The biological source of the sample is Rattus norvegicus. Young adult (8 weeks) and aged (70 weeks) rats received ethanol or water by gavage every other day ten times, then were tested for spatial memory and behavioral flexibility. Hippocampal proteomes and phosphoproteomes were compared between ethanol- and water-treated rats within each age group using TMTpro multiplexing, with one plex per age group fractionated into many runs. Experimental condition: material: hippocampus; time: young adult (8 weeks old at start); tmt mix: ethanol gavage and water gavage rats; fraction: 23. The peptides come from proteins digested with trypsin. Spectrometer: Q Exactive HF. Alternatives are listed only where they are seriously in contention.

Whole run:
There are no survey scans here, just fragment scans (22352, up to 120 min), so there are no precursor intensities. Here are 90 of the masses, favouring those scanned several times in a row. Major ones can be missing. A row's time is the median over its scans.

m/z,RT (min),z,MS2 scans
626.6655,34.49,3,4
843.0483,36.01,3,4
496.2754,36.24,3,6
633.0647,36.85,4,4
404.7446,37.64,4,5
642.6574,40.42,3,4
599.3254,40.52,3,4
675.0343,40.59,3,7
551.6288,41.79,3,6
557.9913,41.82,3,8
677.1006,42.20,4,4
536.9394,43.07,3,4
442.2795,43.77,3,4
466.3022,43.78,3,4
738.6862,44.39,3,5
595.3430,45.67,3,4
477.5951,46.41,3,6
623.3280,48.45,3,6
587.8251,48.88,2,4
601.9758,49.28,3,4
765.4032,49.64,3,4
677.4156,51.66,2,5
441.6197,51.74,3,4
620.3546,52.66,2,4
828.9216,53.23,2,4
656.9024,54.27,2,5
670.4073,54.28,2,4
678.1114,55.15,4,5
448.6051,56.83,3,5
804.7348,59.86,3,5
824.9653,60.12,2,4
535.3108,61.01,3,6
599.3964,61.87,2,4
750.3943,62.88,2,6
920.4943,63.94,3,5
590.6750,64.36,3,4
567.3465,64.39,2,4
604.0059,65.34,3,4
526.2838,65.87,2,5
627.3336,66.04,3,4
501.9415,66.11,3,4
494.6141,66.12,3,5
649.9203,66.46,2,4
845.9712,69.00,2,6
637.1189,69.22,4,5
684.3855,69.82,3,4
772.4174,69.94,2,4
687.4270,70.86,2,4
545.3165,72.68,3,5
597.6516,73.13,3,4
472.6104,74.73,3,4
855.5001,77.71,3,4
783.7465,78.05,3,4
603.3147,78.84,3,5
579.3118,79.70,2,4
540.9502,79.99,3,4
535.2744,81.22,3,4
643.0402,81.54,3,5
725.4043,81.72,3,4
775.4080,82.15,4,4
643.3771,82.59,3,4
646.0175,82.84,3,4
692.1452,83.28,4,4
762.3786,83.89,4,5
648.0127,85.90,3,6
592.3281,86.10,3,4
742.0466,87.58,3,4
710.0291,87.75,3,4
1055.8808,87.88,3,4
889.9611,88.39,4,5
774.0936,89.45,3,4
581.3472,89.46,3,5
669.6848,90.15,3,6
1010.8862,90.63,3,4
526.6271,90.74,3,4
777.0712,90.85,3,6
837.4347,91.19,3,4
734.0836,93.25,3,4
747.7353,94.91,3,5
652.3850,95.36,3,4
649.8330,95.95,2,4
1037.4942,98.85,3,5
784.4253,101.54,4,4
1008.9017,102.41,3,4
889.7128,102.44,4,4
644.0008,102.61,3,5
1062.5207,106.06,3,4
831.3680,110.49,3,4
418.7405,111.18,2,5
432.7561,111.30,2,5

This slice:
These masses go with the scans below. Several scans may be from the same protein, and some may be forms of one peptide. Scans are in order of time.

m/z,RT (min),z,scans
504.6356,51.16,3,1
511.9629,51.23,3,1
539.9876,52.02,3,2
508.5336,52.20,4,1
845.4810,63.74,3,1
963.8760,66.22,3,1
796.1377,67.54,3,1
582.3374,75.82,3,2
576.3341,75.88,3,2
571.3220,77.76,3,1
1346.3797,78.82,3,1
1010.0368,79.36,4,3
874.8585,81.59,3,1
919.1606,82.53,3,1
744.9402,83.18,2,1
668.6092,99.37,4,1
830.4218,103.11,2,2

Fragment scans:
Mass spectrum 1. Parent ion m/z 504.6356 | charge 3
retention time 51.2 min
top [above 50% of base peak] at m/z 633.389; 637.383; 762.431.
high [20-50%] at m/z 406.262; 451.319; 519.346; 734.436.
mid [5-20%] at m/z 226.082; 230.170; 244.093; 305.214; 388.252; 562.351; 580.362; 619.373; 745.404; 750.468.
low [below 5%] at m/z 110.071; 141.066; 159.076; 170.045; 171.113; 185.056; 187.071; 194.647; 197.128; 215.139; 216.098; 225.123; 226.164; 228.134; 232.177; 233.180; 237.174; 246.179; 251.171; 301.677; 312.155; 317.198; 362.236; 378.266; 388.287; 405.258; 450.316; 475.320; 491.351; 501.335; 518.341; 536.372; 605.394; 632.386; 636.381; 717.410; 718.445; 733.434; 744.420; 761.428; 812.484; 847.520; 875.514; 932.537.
Top hit: (+304.21)-TINELGEK(+304.21) (99%)
Source protein: Dihydrolipoyllysine-residue succinyltransferase component of 2-oxoglutarate dehydrogenase complex, mitochondrial (Dlst, Q01205)
Peak annotations: 159.076 (int(GE-28)), 171.113 (int(LG)), 187.071 (int(GE)), 216.098 (int(NE-28)), 226.082 (int(NE-18)), 226.164 (y1^2), 228.134 (int(IN)), 244.093 (int(NE)), 305.214 (tag ion), 378.266 (a1), 406.262 (b1), 451.319 (y1), 491.351 (a2), 501.335 (b2-18), 519.346 (b2), 562.351 (y2-18), 580.362 (y2), 605.394 (a3), 619.373 (y3-18), 633.389 (b3), 637.383 (y3), 733.434 (y4-17), 734.436 (a4), 744.420 (b4-18), 745.404 (b4-17), 750.468 (y4), 762.431 (b4), 847.520 (a5), 875.514 (b5), 932.537 (b6)

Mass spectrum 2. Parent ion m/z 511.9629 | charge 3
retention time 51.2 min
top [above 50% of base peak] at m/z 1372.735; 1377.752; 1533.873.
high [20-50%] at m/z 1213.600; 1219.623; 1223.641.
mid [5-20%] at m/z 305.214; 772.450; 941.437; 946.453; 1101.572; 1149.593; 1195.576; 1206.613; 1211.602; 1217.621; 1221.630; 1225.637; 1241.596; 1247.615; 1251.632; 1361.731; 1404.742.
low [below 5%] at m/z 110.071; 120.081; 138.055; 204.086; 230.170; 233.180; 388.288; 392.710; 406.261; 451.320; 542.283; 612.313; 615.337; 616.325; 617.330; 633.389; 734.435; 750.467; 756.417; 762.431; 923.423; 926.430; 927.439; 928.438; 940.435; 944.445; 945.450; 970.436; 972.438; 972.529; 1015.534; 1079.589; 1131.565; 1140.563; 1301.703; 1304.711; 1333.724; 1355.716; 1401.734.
Top hit: (+304.21)-TINELGEK(+304.21) + a sodium ion in place of a proton (+21.982 Da) (site open) (40%)
Source protein: Dihydrolipoyllysine-residue succinyltransferase component of 2-oxoglutarate dehydrogenase complex, mitochondrial (Dlst, Q01205), if the peptide is right
Peak annotations: 305.214 (tag ion), 406.261 (b1), 451.320 (y1), 633.389 (b3), 734.435 (a4), 762.431 (b4), 772.450 (y4), 1015.534 (y6), 1533.873 (precursor)

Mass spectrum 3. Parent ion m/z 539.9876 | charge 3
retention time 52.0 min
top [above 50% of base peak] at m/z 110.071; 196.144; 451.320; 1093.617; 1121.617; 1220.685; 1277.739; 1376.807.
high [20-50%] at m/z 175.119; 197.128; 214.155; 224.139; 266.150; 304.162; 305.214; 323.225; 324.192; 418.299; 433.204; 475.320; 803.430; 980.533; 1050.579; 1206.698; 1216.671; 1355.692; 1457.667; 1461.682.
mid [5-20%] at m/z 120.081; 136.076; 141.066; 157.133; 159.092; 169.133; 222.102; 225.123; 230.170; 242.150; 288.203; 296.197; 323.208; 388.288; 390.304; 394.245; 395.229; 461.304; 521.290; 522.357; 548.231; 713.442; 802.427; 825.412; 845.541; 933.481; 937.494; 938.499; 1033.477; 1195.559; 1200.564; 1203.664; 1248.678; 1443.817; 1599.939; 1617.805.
Top hit: QLVALLK(+304.21)DEER (99%)
Source protein: Epsin 2 (Epn2, F1LQ45)
Peak annotations: 175.119 (y1), 214.155 (a2), 224.139 (b2-18), 225.123 (b2-17), 242.150 (b2), 304.162 (y2), 305.214 (tag ion), 323.208 (b3-18), 324.192 (b3-17), 394.245 (b4-18), 395.229 (b4-17), 433.204 (y3), 548.231 (y4), 980.533 (y5), 1093.617 (y6), 1206.698 (y7), 1277.739 (y8), 1376.807 (y9)

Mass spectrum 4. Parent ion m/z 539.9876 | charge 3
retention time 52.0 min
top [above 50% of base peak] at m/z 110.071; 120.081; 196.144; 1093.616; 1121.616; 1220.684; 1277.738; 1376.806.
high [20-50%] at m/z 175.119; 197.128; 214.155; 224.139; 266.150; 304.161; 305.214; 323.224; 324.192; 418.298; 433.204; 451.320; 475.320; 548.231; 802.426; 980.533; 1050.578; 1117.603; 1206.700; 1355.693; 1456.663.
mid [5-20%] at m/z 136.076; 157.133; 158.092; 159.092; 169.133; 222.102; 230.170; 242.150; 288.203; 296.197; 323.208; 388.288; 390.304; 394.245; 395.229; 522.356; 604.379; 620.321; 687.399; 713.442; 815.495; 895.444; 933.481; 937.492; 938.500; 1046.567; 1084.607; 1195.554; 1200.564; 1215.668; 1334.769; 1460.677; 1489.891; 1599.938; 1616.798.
Same precursor as scan 3 and at about the same time. Recurring here: that scan's y2, y3, y4, y5, y6, y7, y8 and y9.
Top hit: QLVALLK(+304.21)DEER (99%)
Source protein: Epsin 2 (Epn2, F1LQ45)
Peak annotations: 158.092 (y1-17), 175.119 (y1), 214.155 (a2), 224.139 (b2-18), 242.150 (b2), 304.161 (y2), 305.214 (tag ion), 323.208 (b3-18), 324.192 (b3-17), 394.245 (b4-18), 395.229 (b4-17), 433.204 (y3), 548.231 (y4), 980.533 (y5), 1093.616 (y6), 1206.700 (y7), 1277.738 (y8), 1376.806 (y9), 1489.891 (y10)

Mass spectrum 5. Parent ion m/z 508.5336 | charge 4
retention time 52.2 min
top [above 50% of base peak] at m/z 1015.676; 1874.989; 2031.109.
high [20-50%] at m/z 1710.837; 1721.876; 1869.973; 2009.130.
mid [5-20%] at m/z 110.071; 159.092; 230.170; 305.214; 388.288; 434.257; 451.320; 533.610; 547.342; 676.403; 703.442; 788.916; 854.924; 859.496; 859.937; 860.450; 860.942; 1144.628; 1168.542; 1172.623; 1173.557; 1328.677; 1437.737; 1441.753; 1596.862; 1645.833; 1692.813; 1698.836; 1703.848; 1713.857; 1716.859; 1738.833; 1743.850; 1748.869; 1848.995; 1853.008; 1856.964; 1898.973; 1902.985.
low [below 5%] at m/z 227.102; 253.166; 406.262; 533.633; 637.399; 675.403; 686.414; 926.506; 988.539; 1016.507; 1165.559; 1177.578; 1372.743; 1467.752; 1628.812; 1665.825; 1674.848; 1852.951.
Top hit: unknown

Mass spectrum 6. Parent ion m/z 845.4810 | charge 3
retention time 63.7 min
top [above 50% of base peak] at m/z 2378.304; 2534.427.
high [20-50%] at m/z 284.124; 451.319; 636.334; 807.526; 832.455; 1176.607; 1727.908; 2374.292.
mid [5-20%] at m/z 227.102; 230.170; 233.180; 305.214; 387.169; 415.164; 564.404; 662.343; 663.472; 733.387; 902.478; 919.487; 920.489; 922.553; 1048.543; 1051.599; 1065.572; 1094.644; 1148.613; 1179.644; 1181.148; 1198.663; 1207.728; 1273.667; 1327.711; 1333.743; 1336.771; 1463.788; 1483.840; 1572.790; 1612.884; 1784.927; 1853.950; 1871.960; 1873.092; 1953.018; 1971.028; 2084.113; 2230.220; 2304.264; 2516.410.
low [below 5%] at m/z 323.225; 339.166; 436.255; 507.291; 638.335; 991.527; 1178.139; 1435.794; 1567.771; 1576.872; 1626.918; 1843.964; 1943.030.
Top hit: (+304.21)-NQDK(+304.21)LEFEDGSVLK(+304.21) (99%)
Source protein: Ubiquitin carboxyl-terminal hydrolase isozyme L1 (Uchl1, Q00981)
Peak annotations: 305.214 (tag ion), 451.319 (y1), 564.404 (y2), 662.343 (b3), 663.472 (y3), 807.526 (y5), 922.553 (y6), 1051.599 (y7), 1094.644 (b4), 1198.663 (y8), 1207.728 (b5), 1327.711 (y9), 1336.771 (b6), 1483.840 (b7), 1612.884 (b8), 1727.908 (b9), 1784.927 (b10), 1843.964 (a11), 1853.950 (b11-18), 1871.960 (b11), 1873.092 (y11), 1943.030 (a12), 1953.018 (b12-18), 1971.028 (b12), 2084.113 (b13), 2534.427 (precursor)

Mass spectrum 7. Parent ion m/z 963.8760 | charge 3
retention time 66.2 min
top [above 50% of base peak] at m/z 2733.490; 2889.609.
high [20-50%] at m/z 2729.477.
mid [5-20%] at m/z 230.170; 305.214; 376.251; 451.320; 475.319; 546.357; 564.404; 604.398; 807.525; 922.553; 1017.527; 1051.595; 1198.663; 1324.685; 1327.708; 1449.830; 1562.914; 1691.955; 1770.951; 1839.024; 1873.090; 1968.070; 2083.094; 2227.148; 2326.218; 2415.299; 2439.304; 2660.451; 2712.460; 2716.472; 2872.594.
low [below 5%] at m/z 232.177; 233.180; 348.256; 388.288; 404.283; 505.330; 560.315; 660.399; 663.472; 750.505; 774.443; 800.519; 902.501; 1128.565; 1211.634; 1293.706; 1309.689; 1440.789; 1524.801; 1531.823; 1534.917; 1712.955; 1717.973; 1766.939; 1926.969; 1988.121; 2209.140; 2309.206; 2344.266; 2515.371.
Against scan 6, this peptide measures about 355.18 Da heavier. The peaks in common include that scan's y2, y3, y5, y6, y7, y8, y9 and y11. Moved by the same mass: scan 6's b3 to 1017.527 (b7 here), b4 to 1449.830 (b8 here), b5 to 1562.914 (b9 here), b6 to 1691.955 (b10 here), b7 to 1839.024 (b11 here).
Top hit: (+304.21)-AVANNQDK(+304.21)LEFEDGSVLK(+304.21) (99%)
Source protein: Ubiquitin carboxyl-terminal hydrolase isozyme L1 (Uchl1, Q00981)
Peak annotations: 305.214 (tag ion), 348.256 (a1), 376.251 (b1), 451.320 (y1), 475.319 (b2), 546.357 (b3), 564.404 (y2), 660.399 (b4), 663.472 (y3), 750.505 (y4), 774.443 (b5), 807.525 (y5), 902.501 (b6), 922.553 (y6), 1017.527 (b7), 1051.595 (y7), 1198.663 (y8), 1211.634 (b17-17^2), 1309.689 (y9-18), 1327.708 (y9), 1440.789 (y10), 1449.830 (b8), 1534.917 (a9), 1562.914 (b9), 1691.955 (b10), 1839.024 (b11), 1873.090 (y11), 1968.070 (b12), 1988.121 (y12), 2083.094 (b13), 2209.140 (b15-18), 2227.148 (b15), 2309.206 (b16-17), 2326.218 (b16), 2344.266 (y15), 2415.299 (y16), 2439.304 (b17), 2889.609 (precursor)

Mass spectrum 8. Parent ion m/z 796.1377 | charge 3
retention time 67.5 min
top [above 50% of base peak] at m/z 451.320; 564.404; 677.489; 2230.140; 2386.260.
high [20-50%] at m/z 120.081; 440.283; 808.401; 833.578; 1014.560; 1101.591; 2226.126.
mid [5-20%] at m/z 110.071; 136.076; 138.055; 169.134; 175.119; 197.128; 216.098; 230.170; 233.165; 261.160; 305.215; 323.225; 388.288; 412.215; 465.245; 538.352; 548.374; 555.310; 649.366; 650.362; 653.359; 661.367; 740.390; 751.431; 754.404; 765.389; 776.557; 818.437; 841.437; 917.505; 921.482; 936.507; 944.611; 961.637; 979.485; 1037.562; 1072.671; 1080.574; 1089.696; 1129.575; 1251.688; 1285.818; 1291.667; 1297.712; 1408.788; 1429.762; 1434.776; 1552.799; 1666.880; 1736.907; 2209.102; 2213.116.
Top hit: (+304.21)-FLTNAYSPVQQGVIIK(+304.21) (99%)
Source protein: PiggyBac transposable element derived 5 (Pgbd5, D3ZSZ4)
Peak annotations: 120.081 (imm(F)), 136.076 (imm(Y)), 305.215 (tag ion), 451.320 (y1), 564.404 (y2), 677.489 (y3), 776.557 (y4), 833.578 (y5), 944.611 (y6-17), 961.637 (y6), 1014.560 (b6), 1072.671 (y7-17), 1089.696 (y7), 1101.591 (b7), 1285.818 (y9), 1297.712 (b9)

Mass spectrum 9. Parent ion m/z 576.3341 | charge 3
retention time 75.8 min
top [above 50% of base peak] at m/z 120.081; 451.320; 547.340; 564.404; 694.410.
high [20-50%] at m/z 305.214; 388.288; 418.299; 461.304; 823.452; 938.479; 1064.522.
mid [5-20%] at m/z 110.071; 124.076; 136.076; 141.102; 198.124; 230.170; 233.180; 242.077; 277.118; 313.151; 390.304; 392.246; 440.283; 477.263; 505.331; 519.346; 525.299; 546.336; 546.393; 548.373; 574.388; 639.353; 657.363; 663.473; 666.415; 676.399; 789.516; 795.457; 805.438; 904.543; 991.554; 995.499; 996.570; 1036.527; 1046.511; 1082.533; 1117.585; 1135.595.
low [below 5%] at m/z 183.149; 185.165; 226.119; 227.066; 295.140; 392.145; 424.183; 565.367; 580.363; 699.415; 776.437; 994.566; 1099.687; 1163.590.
Relative to scan 6, the neutral mass is about 807.44 Da lighter. Recurring here: that scan's y1, y2 and y3. Shifted by that mass: scan 6's b11 to 1064.522 (b7 here), b12 to 1163.590 (b8 here).
Top hit: (+304.21)-LEFEDGS(-18.01)VLK(+304.21) (90%)
Source protein: Ubiquitin carboxyl-terminal hydrolase isozyme L1 (Uchl1, Q00981)
Peak annotations: 120.081 (imm(F)), 226.119 (int(GS(-18.01)V)), 242.077 (int(DGS(-18.01))), 277.118 (int(EF)), 305.214 (tag ion), 390.304 (a1), 392.145 (int(FED)), 418.299 (b1), 451.320 (y1), 519.346 (a2), 546.393 (y2-18), 547.340 (b2), 564.404 (y2), 663.473 (y3), 666.415 (a3), 676.399 (b3-18), 694.410 (b3), 789.516 (y5), 795.457 (a4), 805.438 (b4-18), 823.452 (b4), 904.543 (y6), 938.479 (b5), 995.499 (b6), 1036.527 (a7), 1046.511 (b7-18), 1064.522 (b7), 1135.595 (a8), 1163.590 (b8)

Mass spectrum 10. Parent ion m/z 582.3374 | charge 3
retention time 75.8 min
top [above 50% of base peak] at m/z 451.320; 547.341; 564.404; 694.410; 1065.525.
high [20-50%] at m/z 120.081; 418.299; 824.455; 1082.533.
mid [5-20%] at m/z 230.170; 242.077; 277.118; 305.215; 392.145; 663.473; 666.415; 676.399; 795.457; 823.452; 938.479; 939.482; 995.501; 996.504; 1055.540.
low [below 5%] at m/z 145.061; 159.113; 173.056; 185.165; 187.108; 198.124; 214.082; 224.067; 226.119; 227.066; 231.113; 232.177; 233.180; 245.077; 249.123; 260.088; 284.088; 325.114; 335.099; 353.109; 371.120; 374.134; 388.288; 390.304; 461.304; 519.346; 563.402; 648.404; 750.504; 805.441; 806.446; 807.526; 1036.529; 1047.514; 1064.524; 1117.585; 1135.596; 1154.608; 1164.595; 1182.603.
Against scan 9, this peptide measures about 18.01 Da heavier. Shared peaks include that scan's b2, b3, b4, b5, b6, y1, y2 and y3. Moved by the same mass: that scan's b7 to 1082.533, y5 to 807.526.
Top hit: (+304.21)-LEFEDGSVLK(+304.21) (99%)
Source protein: Ubiquitin carboxyl-terminal hydrolase isozyme L1 (Uchl1, Q00981)
Peak annotations: 120.081 (imm(F)), 145.061 (int(GS)), 159.113 (int(SV-28)), 173.056 (int(DG)), 187.108 (int(SV)), 227.066 (int(ED-18)), 242.077 (int(DGS-18)), 245.077 (int(ED)), 249.123 (int(EF-28)), 260.088 (int(DGS)), 277.118 (int(EF)), 305.215 (tag ion), 374.134 (int(FED-18)), 390.304 (a1), 392.145 (int(FED)), 418.299 (b1), 451.320 (y1), 519.346 (a2), 547.341 (b2), 564.404 (y2), 663.473 (y3), 666.415 (a3), 676.399 (b3-18), 694.410 (b3), 750.504 (y4), 795.457 (a4), 805.441 (b4-18), 807.526 (y5), 823.452 (b4), 938.479 (b5), 995.501 (b6), 1064.524 (b7-18), 1082.533 (b7)

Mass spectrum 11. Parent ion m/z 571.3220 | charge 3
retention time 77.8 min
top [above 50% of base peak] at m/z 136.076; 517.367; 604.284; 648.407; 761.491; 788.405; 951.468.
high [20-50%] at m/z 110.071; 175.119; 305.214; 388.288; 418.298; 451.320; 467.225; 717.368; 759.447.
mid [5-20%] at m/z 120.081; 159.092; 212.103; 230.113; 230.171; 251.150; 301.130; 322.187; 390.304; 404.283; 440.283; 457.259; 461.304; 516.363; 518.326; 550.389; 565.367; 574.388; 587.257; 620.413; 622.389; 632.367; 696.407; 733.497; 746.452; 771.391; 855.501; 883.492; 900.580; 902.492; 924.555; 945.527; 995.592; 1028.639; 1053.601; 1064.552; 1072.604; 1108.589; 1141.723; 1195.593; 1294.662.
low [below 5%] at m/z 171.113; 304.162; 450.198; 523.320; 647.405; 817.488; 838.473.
Top hit: (+304.21)-LVMLYALHYER (99%)
Source protein: Vacuolar protein sorting-associated protein 45 (Vps45, O08700)
Peak annotations: 110.071 (imm(H)), 136.076 (imm(Y)), 175.119 (y1), 251.150 (int(LH)), 301.130 (int(HY)), 304.162 (y2), 305.214 (tag ion), 322.187 (int(ALH)), 390.304 (a1), 418.298 (b1), 450.198 (y3-17), 467.225 (y3), 517.367 (b2), 587.257 (y4-17), 604.284 (y4), 620.413 (a3), 648.407 (b3), 717.368 (y5), 733.497 (a4), 761.491 (b4), 788.405 (y6), 924.555 (b5), 951.468 (y7), 995.592 (b6), 1064.552 (y8), 1195.593 (y9), 1294.662 (y10)

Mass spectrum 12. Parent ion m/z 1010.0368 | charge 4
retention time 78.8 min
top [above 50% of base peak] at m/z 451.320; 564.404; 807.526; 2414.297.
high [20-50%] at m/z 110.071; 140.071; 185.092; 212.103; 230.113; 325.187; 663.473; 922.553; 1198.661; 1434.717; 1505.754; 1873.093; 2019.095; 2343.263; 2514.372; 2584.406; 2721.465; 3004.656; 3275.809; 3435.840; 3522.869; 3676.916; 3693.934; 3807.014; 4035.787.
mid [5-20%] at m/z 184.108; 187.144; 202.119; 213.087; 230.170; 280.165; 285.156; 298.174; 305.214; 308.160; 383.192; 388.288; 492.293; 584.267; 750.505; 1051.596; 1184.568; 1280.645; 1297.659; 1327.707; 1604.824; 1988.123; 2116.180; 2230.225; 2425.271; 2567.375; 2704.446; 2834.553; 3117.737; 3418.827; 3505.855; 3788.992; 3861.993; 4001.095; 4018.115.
Compared with scan 7, this peptide measures about 1147.51 Da heavier. The peaks in common include scan 7's y4, y5, y6, y7, y8, y9, y11 and y12.
Top hit: QTIGNSC(+57.02)GTIGLIHAVANNQDK(+304.21)LEFEDGSVLK(+304.21) (90%)
Source protein: Ubiquitin carboxyl-terminal hydrolase isozyme L1 (Uchl1, Q00981)
Peak annotations: 110.071 (imm(H)), 202.119 (a2), 212.103 (b2-18), 213.087 (b2-17), 230.113 (b2), 285.156 (int(IGN)), 305.214 (tag ion), 325.187 (b3-18), 383.192 (b4-17), 451.320 (y1), 564.404 (y2), 584.267 (b6-17), 663.473 (y3), 750.505 (y4), 807.526 (y5), 922.553 (y6), 1051.596 (y7), 1184.568 (b12-18), 1198.661 (y8), 1297.659 (b13-18), 1327.707 (y9), 1434.717 (b14-18), 1505.754 (b15-18), 1604.824 (b16-18), 1873.093 (y11), 1988.123 (y12), 2116.180 (y13), 2230.225 (y14), 2514.372 (y17), 2704.446 (y19-18), 3418.827 (y26-18), 3505.855 (y27-18), 3676.916 (y29-18)

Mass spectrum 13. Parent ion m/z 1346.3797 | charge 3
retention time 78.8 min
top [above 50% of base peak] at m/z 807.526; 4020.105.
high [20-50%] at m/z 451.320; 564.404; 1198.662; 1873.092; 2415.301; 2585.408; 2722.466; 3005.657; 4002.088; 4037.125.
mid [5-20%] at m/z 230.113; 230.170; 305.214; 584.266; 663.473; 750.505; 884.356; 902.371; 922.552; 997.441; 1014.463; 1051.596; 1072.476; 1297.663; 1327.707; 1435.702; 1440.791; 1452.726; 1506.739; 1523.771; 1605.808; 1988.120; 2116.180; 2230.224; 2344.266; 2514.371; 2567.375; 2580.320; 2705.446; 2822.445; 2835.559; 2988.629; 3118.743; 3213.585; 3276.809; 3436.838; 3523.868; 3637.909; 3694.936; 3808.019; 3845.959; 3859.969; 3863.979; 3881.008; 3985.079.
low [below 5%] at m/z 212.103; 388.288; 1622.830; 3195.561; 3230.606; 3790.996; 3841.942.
Same neutral mass as scan 12, at another charge and at about the same time. Recurring here: that scan's y7, y8, y9, y11, y12, y13, y14 and y17.
Top hit: QTIGNSC(+57.02)GTIGLIHAVANNQDK(+304.21)LEFEDGSVLK(+304.21) (99%)
Source protein: Ubiquitin carboxyl-terminal hydrolase isozyme L1 (Uchl1, Q00981)
Peak annotations: 212.103 (b2-18), 230.113 (b2), 305.214 (tag ion), 451.320 (y1), 564.404 (y2), 584.266 (b6-17), 663.473 (y3), 750.505 (y4), 807.526 (y5), 902.371 (b9-17), 922.552 (y6), 1014.463 (b10-18), 1051.596 (y7), 1072.476 (b11-17), 1198.662 (y8), 1297.663 (b13-18), 1327.707 (y9), 1435.702 (b14-17), 1440.791 (y10), 1452.726 (b14), 1506.739 (b15-17), 1523.771 (b15), 1605.808 (b16-17), 1622.830 (b16), 1873.092 (y11), 1988.120 (y12), 2116.180 (y13), 2230.224 (y14), 2344.266 (y15), 2415.301 (y16), 2514.371 (y17), 2567.375 (y18-18), 2580.320 (b22-17), 2585.408 (y18), 2705.446 (y19-17), 2722.466 (y19), 2822.445 (b24-17), 2835.559 (y20), 2988.629 (y22-17), 3005.657 (y22), 3118.743 (y23), 3213.585 (b27-17), 3230.606 (b27), 3276.809 (y25), 3436.838 (y26), 3523.868 (y27), 3637.909 (y28), 3694.936 (y29), 3790.996 (y30-17), 3808.019 (y30), 4037.125 (precursor)

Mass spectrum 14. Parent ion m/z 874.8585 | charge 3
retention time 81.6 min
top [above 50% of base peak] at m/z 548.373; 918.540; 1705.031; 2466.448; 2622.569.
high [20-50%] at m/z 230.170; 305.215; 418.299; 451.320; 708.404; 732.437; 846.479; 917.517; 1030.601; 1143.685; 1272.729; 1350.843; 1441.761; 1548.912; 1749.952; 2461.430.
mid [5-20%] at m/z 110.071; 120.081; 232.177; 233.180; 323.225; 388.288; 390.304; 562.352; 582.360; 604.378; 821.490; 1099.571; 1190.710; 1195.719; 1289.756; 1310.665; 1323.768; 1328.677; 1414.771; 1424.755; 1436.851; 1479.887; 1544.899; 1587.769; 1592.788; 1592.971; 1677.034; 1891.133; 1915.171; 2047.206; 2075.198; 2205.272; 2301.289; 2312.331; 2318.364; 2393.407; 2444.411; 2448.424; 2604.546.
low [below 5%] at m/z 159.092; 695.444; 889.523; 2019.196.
Top hit: (+304.21)-LWQNALLEK(+304.21)PLC(+57.02)PK(+304.21) (99%)
Source protein: GRAM domain containing 1B (Gramd1b, A0ABK0LIC7)
Peak annotations: 159.092 (imm(W)), 305.215 (tag ion), 390.304 (a1), 418.299 (b1), 451.320 (y1), 548.373 (y2), 562.352 (int(EK(+304.21))), 604.378 (b2), 708.404 (y3), 732.437 (b3), 821.490 (y4), 846.479 (b4), 889.523 (a5), 917.517 (b5), 918.540 (y5), 1030.601 (b6), 1143.685 (b7), 1272.729 (b8), 1350.843 (y6), 1479.887 (y7), 1592.971 (y8), 1677.034 (a9), 1705.031 (b9), 1891.133 (y11), 1915.171 (b11), 2019.196 (y12), 2047.206 (a12), 2075.198 (b12), 2205.272 (y13), 2622.569 (precursor)

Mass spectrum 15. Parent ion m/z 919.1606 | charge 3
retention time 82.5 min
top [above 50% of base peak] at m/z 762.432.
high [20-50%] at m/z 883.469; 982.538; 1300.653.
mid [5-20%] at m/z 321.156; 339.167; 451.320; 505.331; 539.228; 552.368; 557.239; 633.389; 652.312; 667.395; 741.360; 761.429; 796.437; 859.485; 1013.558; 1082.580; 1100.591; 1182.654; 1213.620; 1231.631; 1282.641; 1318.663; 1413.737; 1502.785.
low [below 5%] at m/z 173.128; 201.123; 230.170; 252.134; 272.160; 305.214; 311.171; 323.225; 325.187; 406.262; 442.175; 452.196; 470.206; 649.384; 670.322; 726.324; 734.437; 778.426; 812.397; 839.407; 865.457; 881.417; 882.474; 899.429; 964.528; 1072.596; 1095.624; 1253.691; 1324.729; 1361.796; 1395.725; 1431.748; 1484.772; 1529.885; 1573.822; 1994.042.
Top hit: (+304.21)-TVQEPPGSMSIAASLVSEDTK(+304.21) (99%)
Source protein: RAB11-binding protein RELCH (Relch, A0A8I5ZRA1)
Peak annotations: 173.128 (int(SI-28)), 201.123 (int(SI)), 252.134 (int(PPG)), 272.160 (int(SIA)), 305.214 (tag ion), 339.167 (int(PPGS)), 406.262 (b1), 451.320 (y1), 470.206 (int(PPGSM)), 505.331 (b2), 552.368 (y2), 557.239 (int(PPGSMS)), 633.389 (b3), 649.384 (y3-18), 667.395 (y3), 734.437 (a4), 762.432 (b4), 778.426 (y4-18), 796.437 (y4), 859.485 (b5), 865.457 (y5-18), 883.469 (y5), 964.528 (y6-18), 982.538 (y6), 1013.558 (b7), 1072.596 (a8), 1082.580 (b8-18), 1095.624 (y7), 1100.591 (b8), 1182.654 (y8), 1213.620 (b9-18), 1231.631 (b9), 1253.691 (y9), 1300.653 (b10-18), 1318.663 (b10), 1324.729 (y10), 1413.737 (b11-18), 1431.748 (b11), 1484.772 (b12-18), 1502.785 (b12), 1573.822 (b13), 1994.042 (y17)

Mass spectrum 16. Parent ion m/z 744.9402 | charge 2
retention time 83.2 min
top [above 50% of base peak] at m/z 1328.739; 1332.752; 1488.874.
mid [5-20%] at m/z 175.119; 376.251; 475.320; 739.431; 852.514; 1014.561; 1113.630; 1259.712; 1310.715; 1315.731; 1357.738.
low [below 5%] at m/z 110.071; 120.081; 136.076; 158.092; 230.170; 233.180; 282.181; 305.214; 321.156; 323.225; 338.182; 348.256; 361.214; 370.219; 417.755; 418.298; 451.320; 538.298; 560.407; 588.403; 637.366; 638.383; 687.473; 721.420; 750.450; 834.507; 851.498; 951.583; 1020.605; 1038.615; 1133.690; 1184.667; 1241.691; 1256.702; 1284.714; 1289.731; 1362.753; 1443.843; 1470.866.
Top hit: (+304.21)-AVYTLVSLYR (99%)
Source protein: Diablo IAP-binding mitochondrial protein (Diablo, A6J143)
Peak annotations: 136.076 (imm(Y)), 158.092 (y1-17), 175.119 (y1), 305.214 (tag ion), 321.156 (y2-17), 338.182 (y2), 348.256 (a1), 376.251 (b1), 475.320 (b2), 538.298 (y4), 637.366 (y5), 638.383 (b3), 721.420 (b4-18), 739.431 (b4), 750.450 (y6), 834.507 (b5-18), 851.498 (y7), 852.514 (b5), 951.583 (b6), 1014.561 (y8), 1020.605 (b7-18), 1038.615 (b7), 1113.630 (y9), 1133.690 (b8-18), 1488.874 (precursor)

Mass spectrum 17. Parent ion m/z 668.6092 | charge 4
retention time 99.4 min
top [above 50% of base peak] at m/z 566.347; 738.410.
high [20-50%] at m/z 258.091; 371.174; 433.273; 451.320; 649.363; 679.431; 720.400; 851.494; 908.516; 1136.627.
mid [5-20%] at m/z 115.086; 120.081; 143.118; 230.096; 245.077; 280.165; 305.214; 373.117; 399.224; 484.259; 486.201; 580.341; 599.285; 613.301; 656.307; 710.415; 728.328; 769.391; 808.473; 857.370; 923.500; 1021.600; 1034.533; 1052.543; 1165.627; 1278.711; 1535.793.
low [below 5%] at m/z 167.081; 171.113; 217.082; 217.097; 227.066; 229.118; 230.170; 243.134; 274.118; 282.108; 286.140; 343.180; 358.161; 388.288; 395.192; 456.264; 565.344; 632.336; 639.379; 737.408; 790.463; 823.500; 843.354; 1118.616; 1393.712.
Top hit: (+304.21)-QFSALGLDPC(+57.02)LLEDELDK(+304.21) (99%)
Source protein: Sodium-dependent neutral amino acid transporter SLC6A17 (Slc6a17, P31662)
Peak annotations: 120.081 (imm(F)), 143.118 (int(LG-28)), 171.113 (int(LG)), 217.082 (int(ED-28)), 227.066 (int(ED-18)), 229.118 (int(LD)), 230.096 (int(PC(+57.02)-28)), 243.134 (int(LE)), 245.077 (int(ED)), 258.091 (int(PC(+57.02))), 286.140 (int(GLD)), 305.214 (tag ion), 358.161 (int(LED)), 371.174 (int(PC(+57.02)L)), 373.117 (int(DPC(+57.02))), 399.224 (int(LGLD)), 433.273 (b1), 451.320 (y1), 484.259 (int(PC(+57.02)LL)), 486.201 (int(LDPC(+57.02))), 566.347 (y2), 580.341 (b2), 613.301 (int(PC(+57.02)LLE)), 639.379 (a3), 649.363 (b3-18), 679.431 (y3), 710.415 (a4), 720.400 (b4-18), 728.328 (int(PC(+57.02)LLED)), 738.410 (b4), 790.463 (y4-18), 808.473 (y4), 823.500 (a5), 851.494 (b5), 908.516 (b6), 923.500 (y5), 1021.600 (b7), 1034.533 (y6-18), 1052.543 (y6), 1118.616 (b8-18), 1136.627 (b8), 1165.627 (y7), 1278.711 (y8), 1393.712 (b10), 1535.793 (y10)

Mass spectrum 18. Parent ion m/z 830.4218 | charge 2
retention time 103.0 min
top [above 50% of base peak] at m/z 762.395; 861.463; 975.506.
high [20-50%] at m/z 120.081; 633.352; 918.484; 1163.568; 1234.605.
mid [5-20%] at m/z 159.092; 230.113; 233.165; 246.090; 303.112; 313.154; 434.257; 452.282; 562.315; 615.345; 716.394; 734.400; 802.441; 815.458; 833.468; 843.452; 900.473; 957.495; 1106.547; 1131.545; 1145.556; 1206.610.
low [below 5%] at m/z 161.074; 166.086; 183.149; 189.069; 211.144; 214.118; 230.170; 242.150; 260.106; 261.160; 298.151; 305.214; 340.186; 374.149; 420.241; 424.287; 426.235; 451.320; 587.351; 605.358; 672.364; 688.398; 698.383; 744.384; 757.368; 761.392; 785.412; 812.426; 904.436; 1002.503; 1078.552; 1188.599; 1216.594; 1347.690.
Top hit: (+304.21)-EQAEVGGMGALFF (99%)
Source protein: a variant or close relative of Protein transport protein Sec61 subunit alpha isoform 1 (Sec61a1, P61621)
Peak annotations: 120.081 (imm(F)), 161.074 (int(GM-28)), 166.086 (y1), 189.069 (int(GM)), 214.118 (int(VGG)), 233.165 (int(LF-28)), 242.150 (int(GAL)), 246.090 (int(GGM)), 260.106 (int(MGA)), 261.160 (int(LF)), 303.112 (int(GGMG)), 305.214 (tag ion), 313.154 (y2), 426.235 (y3), 434.257 (b1), 562.315 (b2), 605.358 (a3), 615.345 (b3-18), 633.352 (b3), 734.400 (a4), 744.384 (b4-18), 762.395 (b4), 833.468 (a5), 843.452 (b5-18), 861.463 (b5), 900.473 (b6-18), 918.484 (b6), 957.495 (b7-18), 975.506 (b7), 1078.552 (a8), 1106.547 (b8), 1145.556 (b9-18), 1163.568 (b9), 1206.610 (a10), 1216.594 (b10-18), 1234.605 (b10), 1347.690 (b11)

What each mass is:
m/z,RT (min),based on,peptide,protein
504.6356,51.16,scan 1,(+304.21)-TINELGEK(+304.21),Dlst
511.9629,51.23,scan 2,"(+304.21)-TINELGEK(+304.21) plus a sodium ion in place of a proton (+21.982 Da), site not determined (only a guess)","Dlst, if the peptide is right"
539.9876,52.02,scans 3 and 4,QLVALLK(+304.21)DEER,Epn2
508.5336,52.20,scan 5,unknown,-
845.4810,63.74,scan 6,(+304.21)-NQDK(+304.21)LEFEDGSVLK(+304.21),Uchl1
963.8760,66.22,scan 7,(+304.21)-AVANNQDK(+304.21)LEFEDGSVLK(+304.21),Uchl1
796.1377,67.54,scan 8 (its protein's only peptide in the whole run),(+304.21)-FLTNAYSPVQQGVIIK(+304.21),Pgbd5 (rests on one peptide)
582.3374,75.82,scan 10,(+304.21)-LEFEDGSVLK(+304.21),Uchl1
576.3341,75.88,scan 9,(+304.21)-LEFEDGS(-18.01)VLK(+304.21),Uchl1
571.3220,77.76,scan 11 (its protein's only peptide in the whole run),(+304.21)-LVMLYALHYER,Vps45 (rests on one peptide)
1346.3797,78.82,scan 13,QTIGNSC(+57.02)GTIGLIHAVANNQDK(+304.21)LEFEDGSVLK(+304.21),Uchl1
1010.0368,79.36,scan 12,QTIGNSC(+57.02)GTIGLIHAVANNQDK(+304.21)LEFEDGSVLK(+304.21),Uchl1
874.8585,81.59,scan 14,(+304.21)-LWQNALLEK(+304.21)PLC(+57.02)PK(+304.21),Gramd1b
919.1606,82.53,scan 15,(+304.21)-TVQEPPGSMSIAASLVSEDTK(+304.21),Relch
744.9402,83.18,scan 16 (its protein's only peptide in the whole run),(+304.21)-AVYTLVSLYR,Diablo (rests on one peptide)
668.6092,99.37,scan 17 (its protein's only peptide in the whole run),(+304.21)-QFSALGLDPC(+57.02)LLEDELDK(+304.21),Slc6a17 (rests on one peptide)
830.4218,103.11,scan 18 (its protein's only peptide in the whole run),(+304.21)-EQAEVGGMGALFF,a variant or close relative of Sec61a1 (rests on one peptide)

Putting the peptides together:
- Scans 6, 7, 9, 10, 12 and 13: 4 peptides of Ubiquitin carboxyl-terminal hydrolase isozyme L1 (Uchl1, Q00981). These scans cover residues 84-115 of its 223 residues.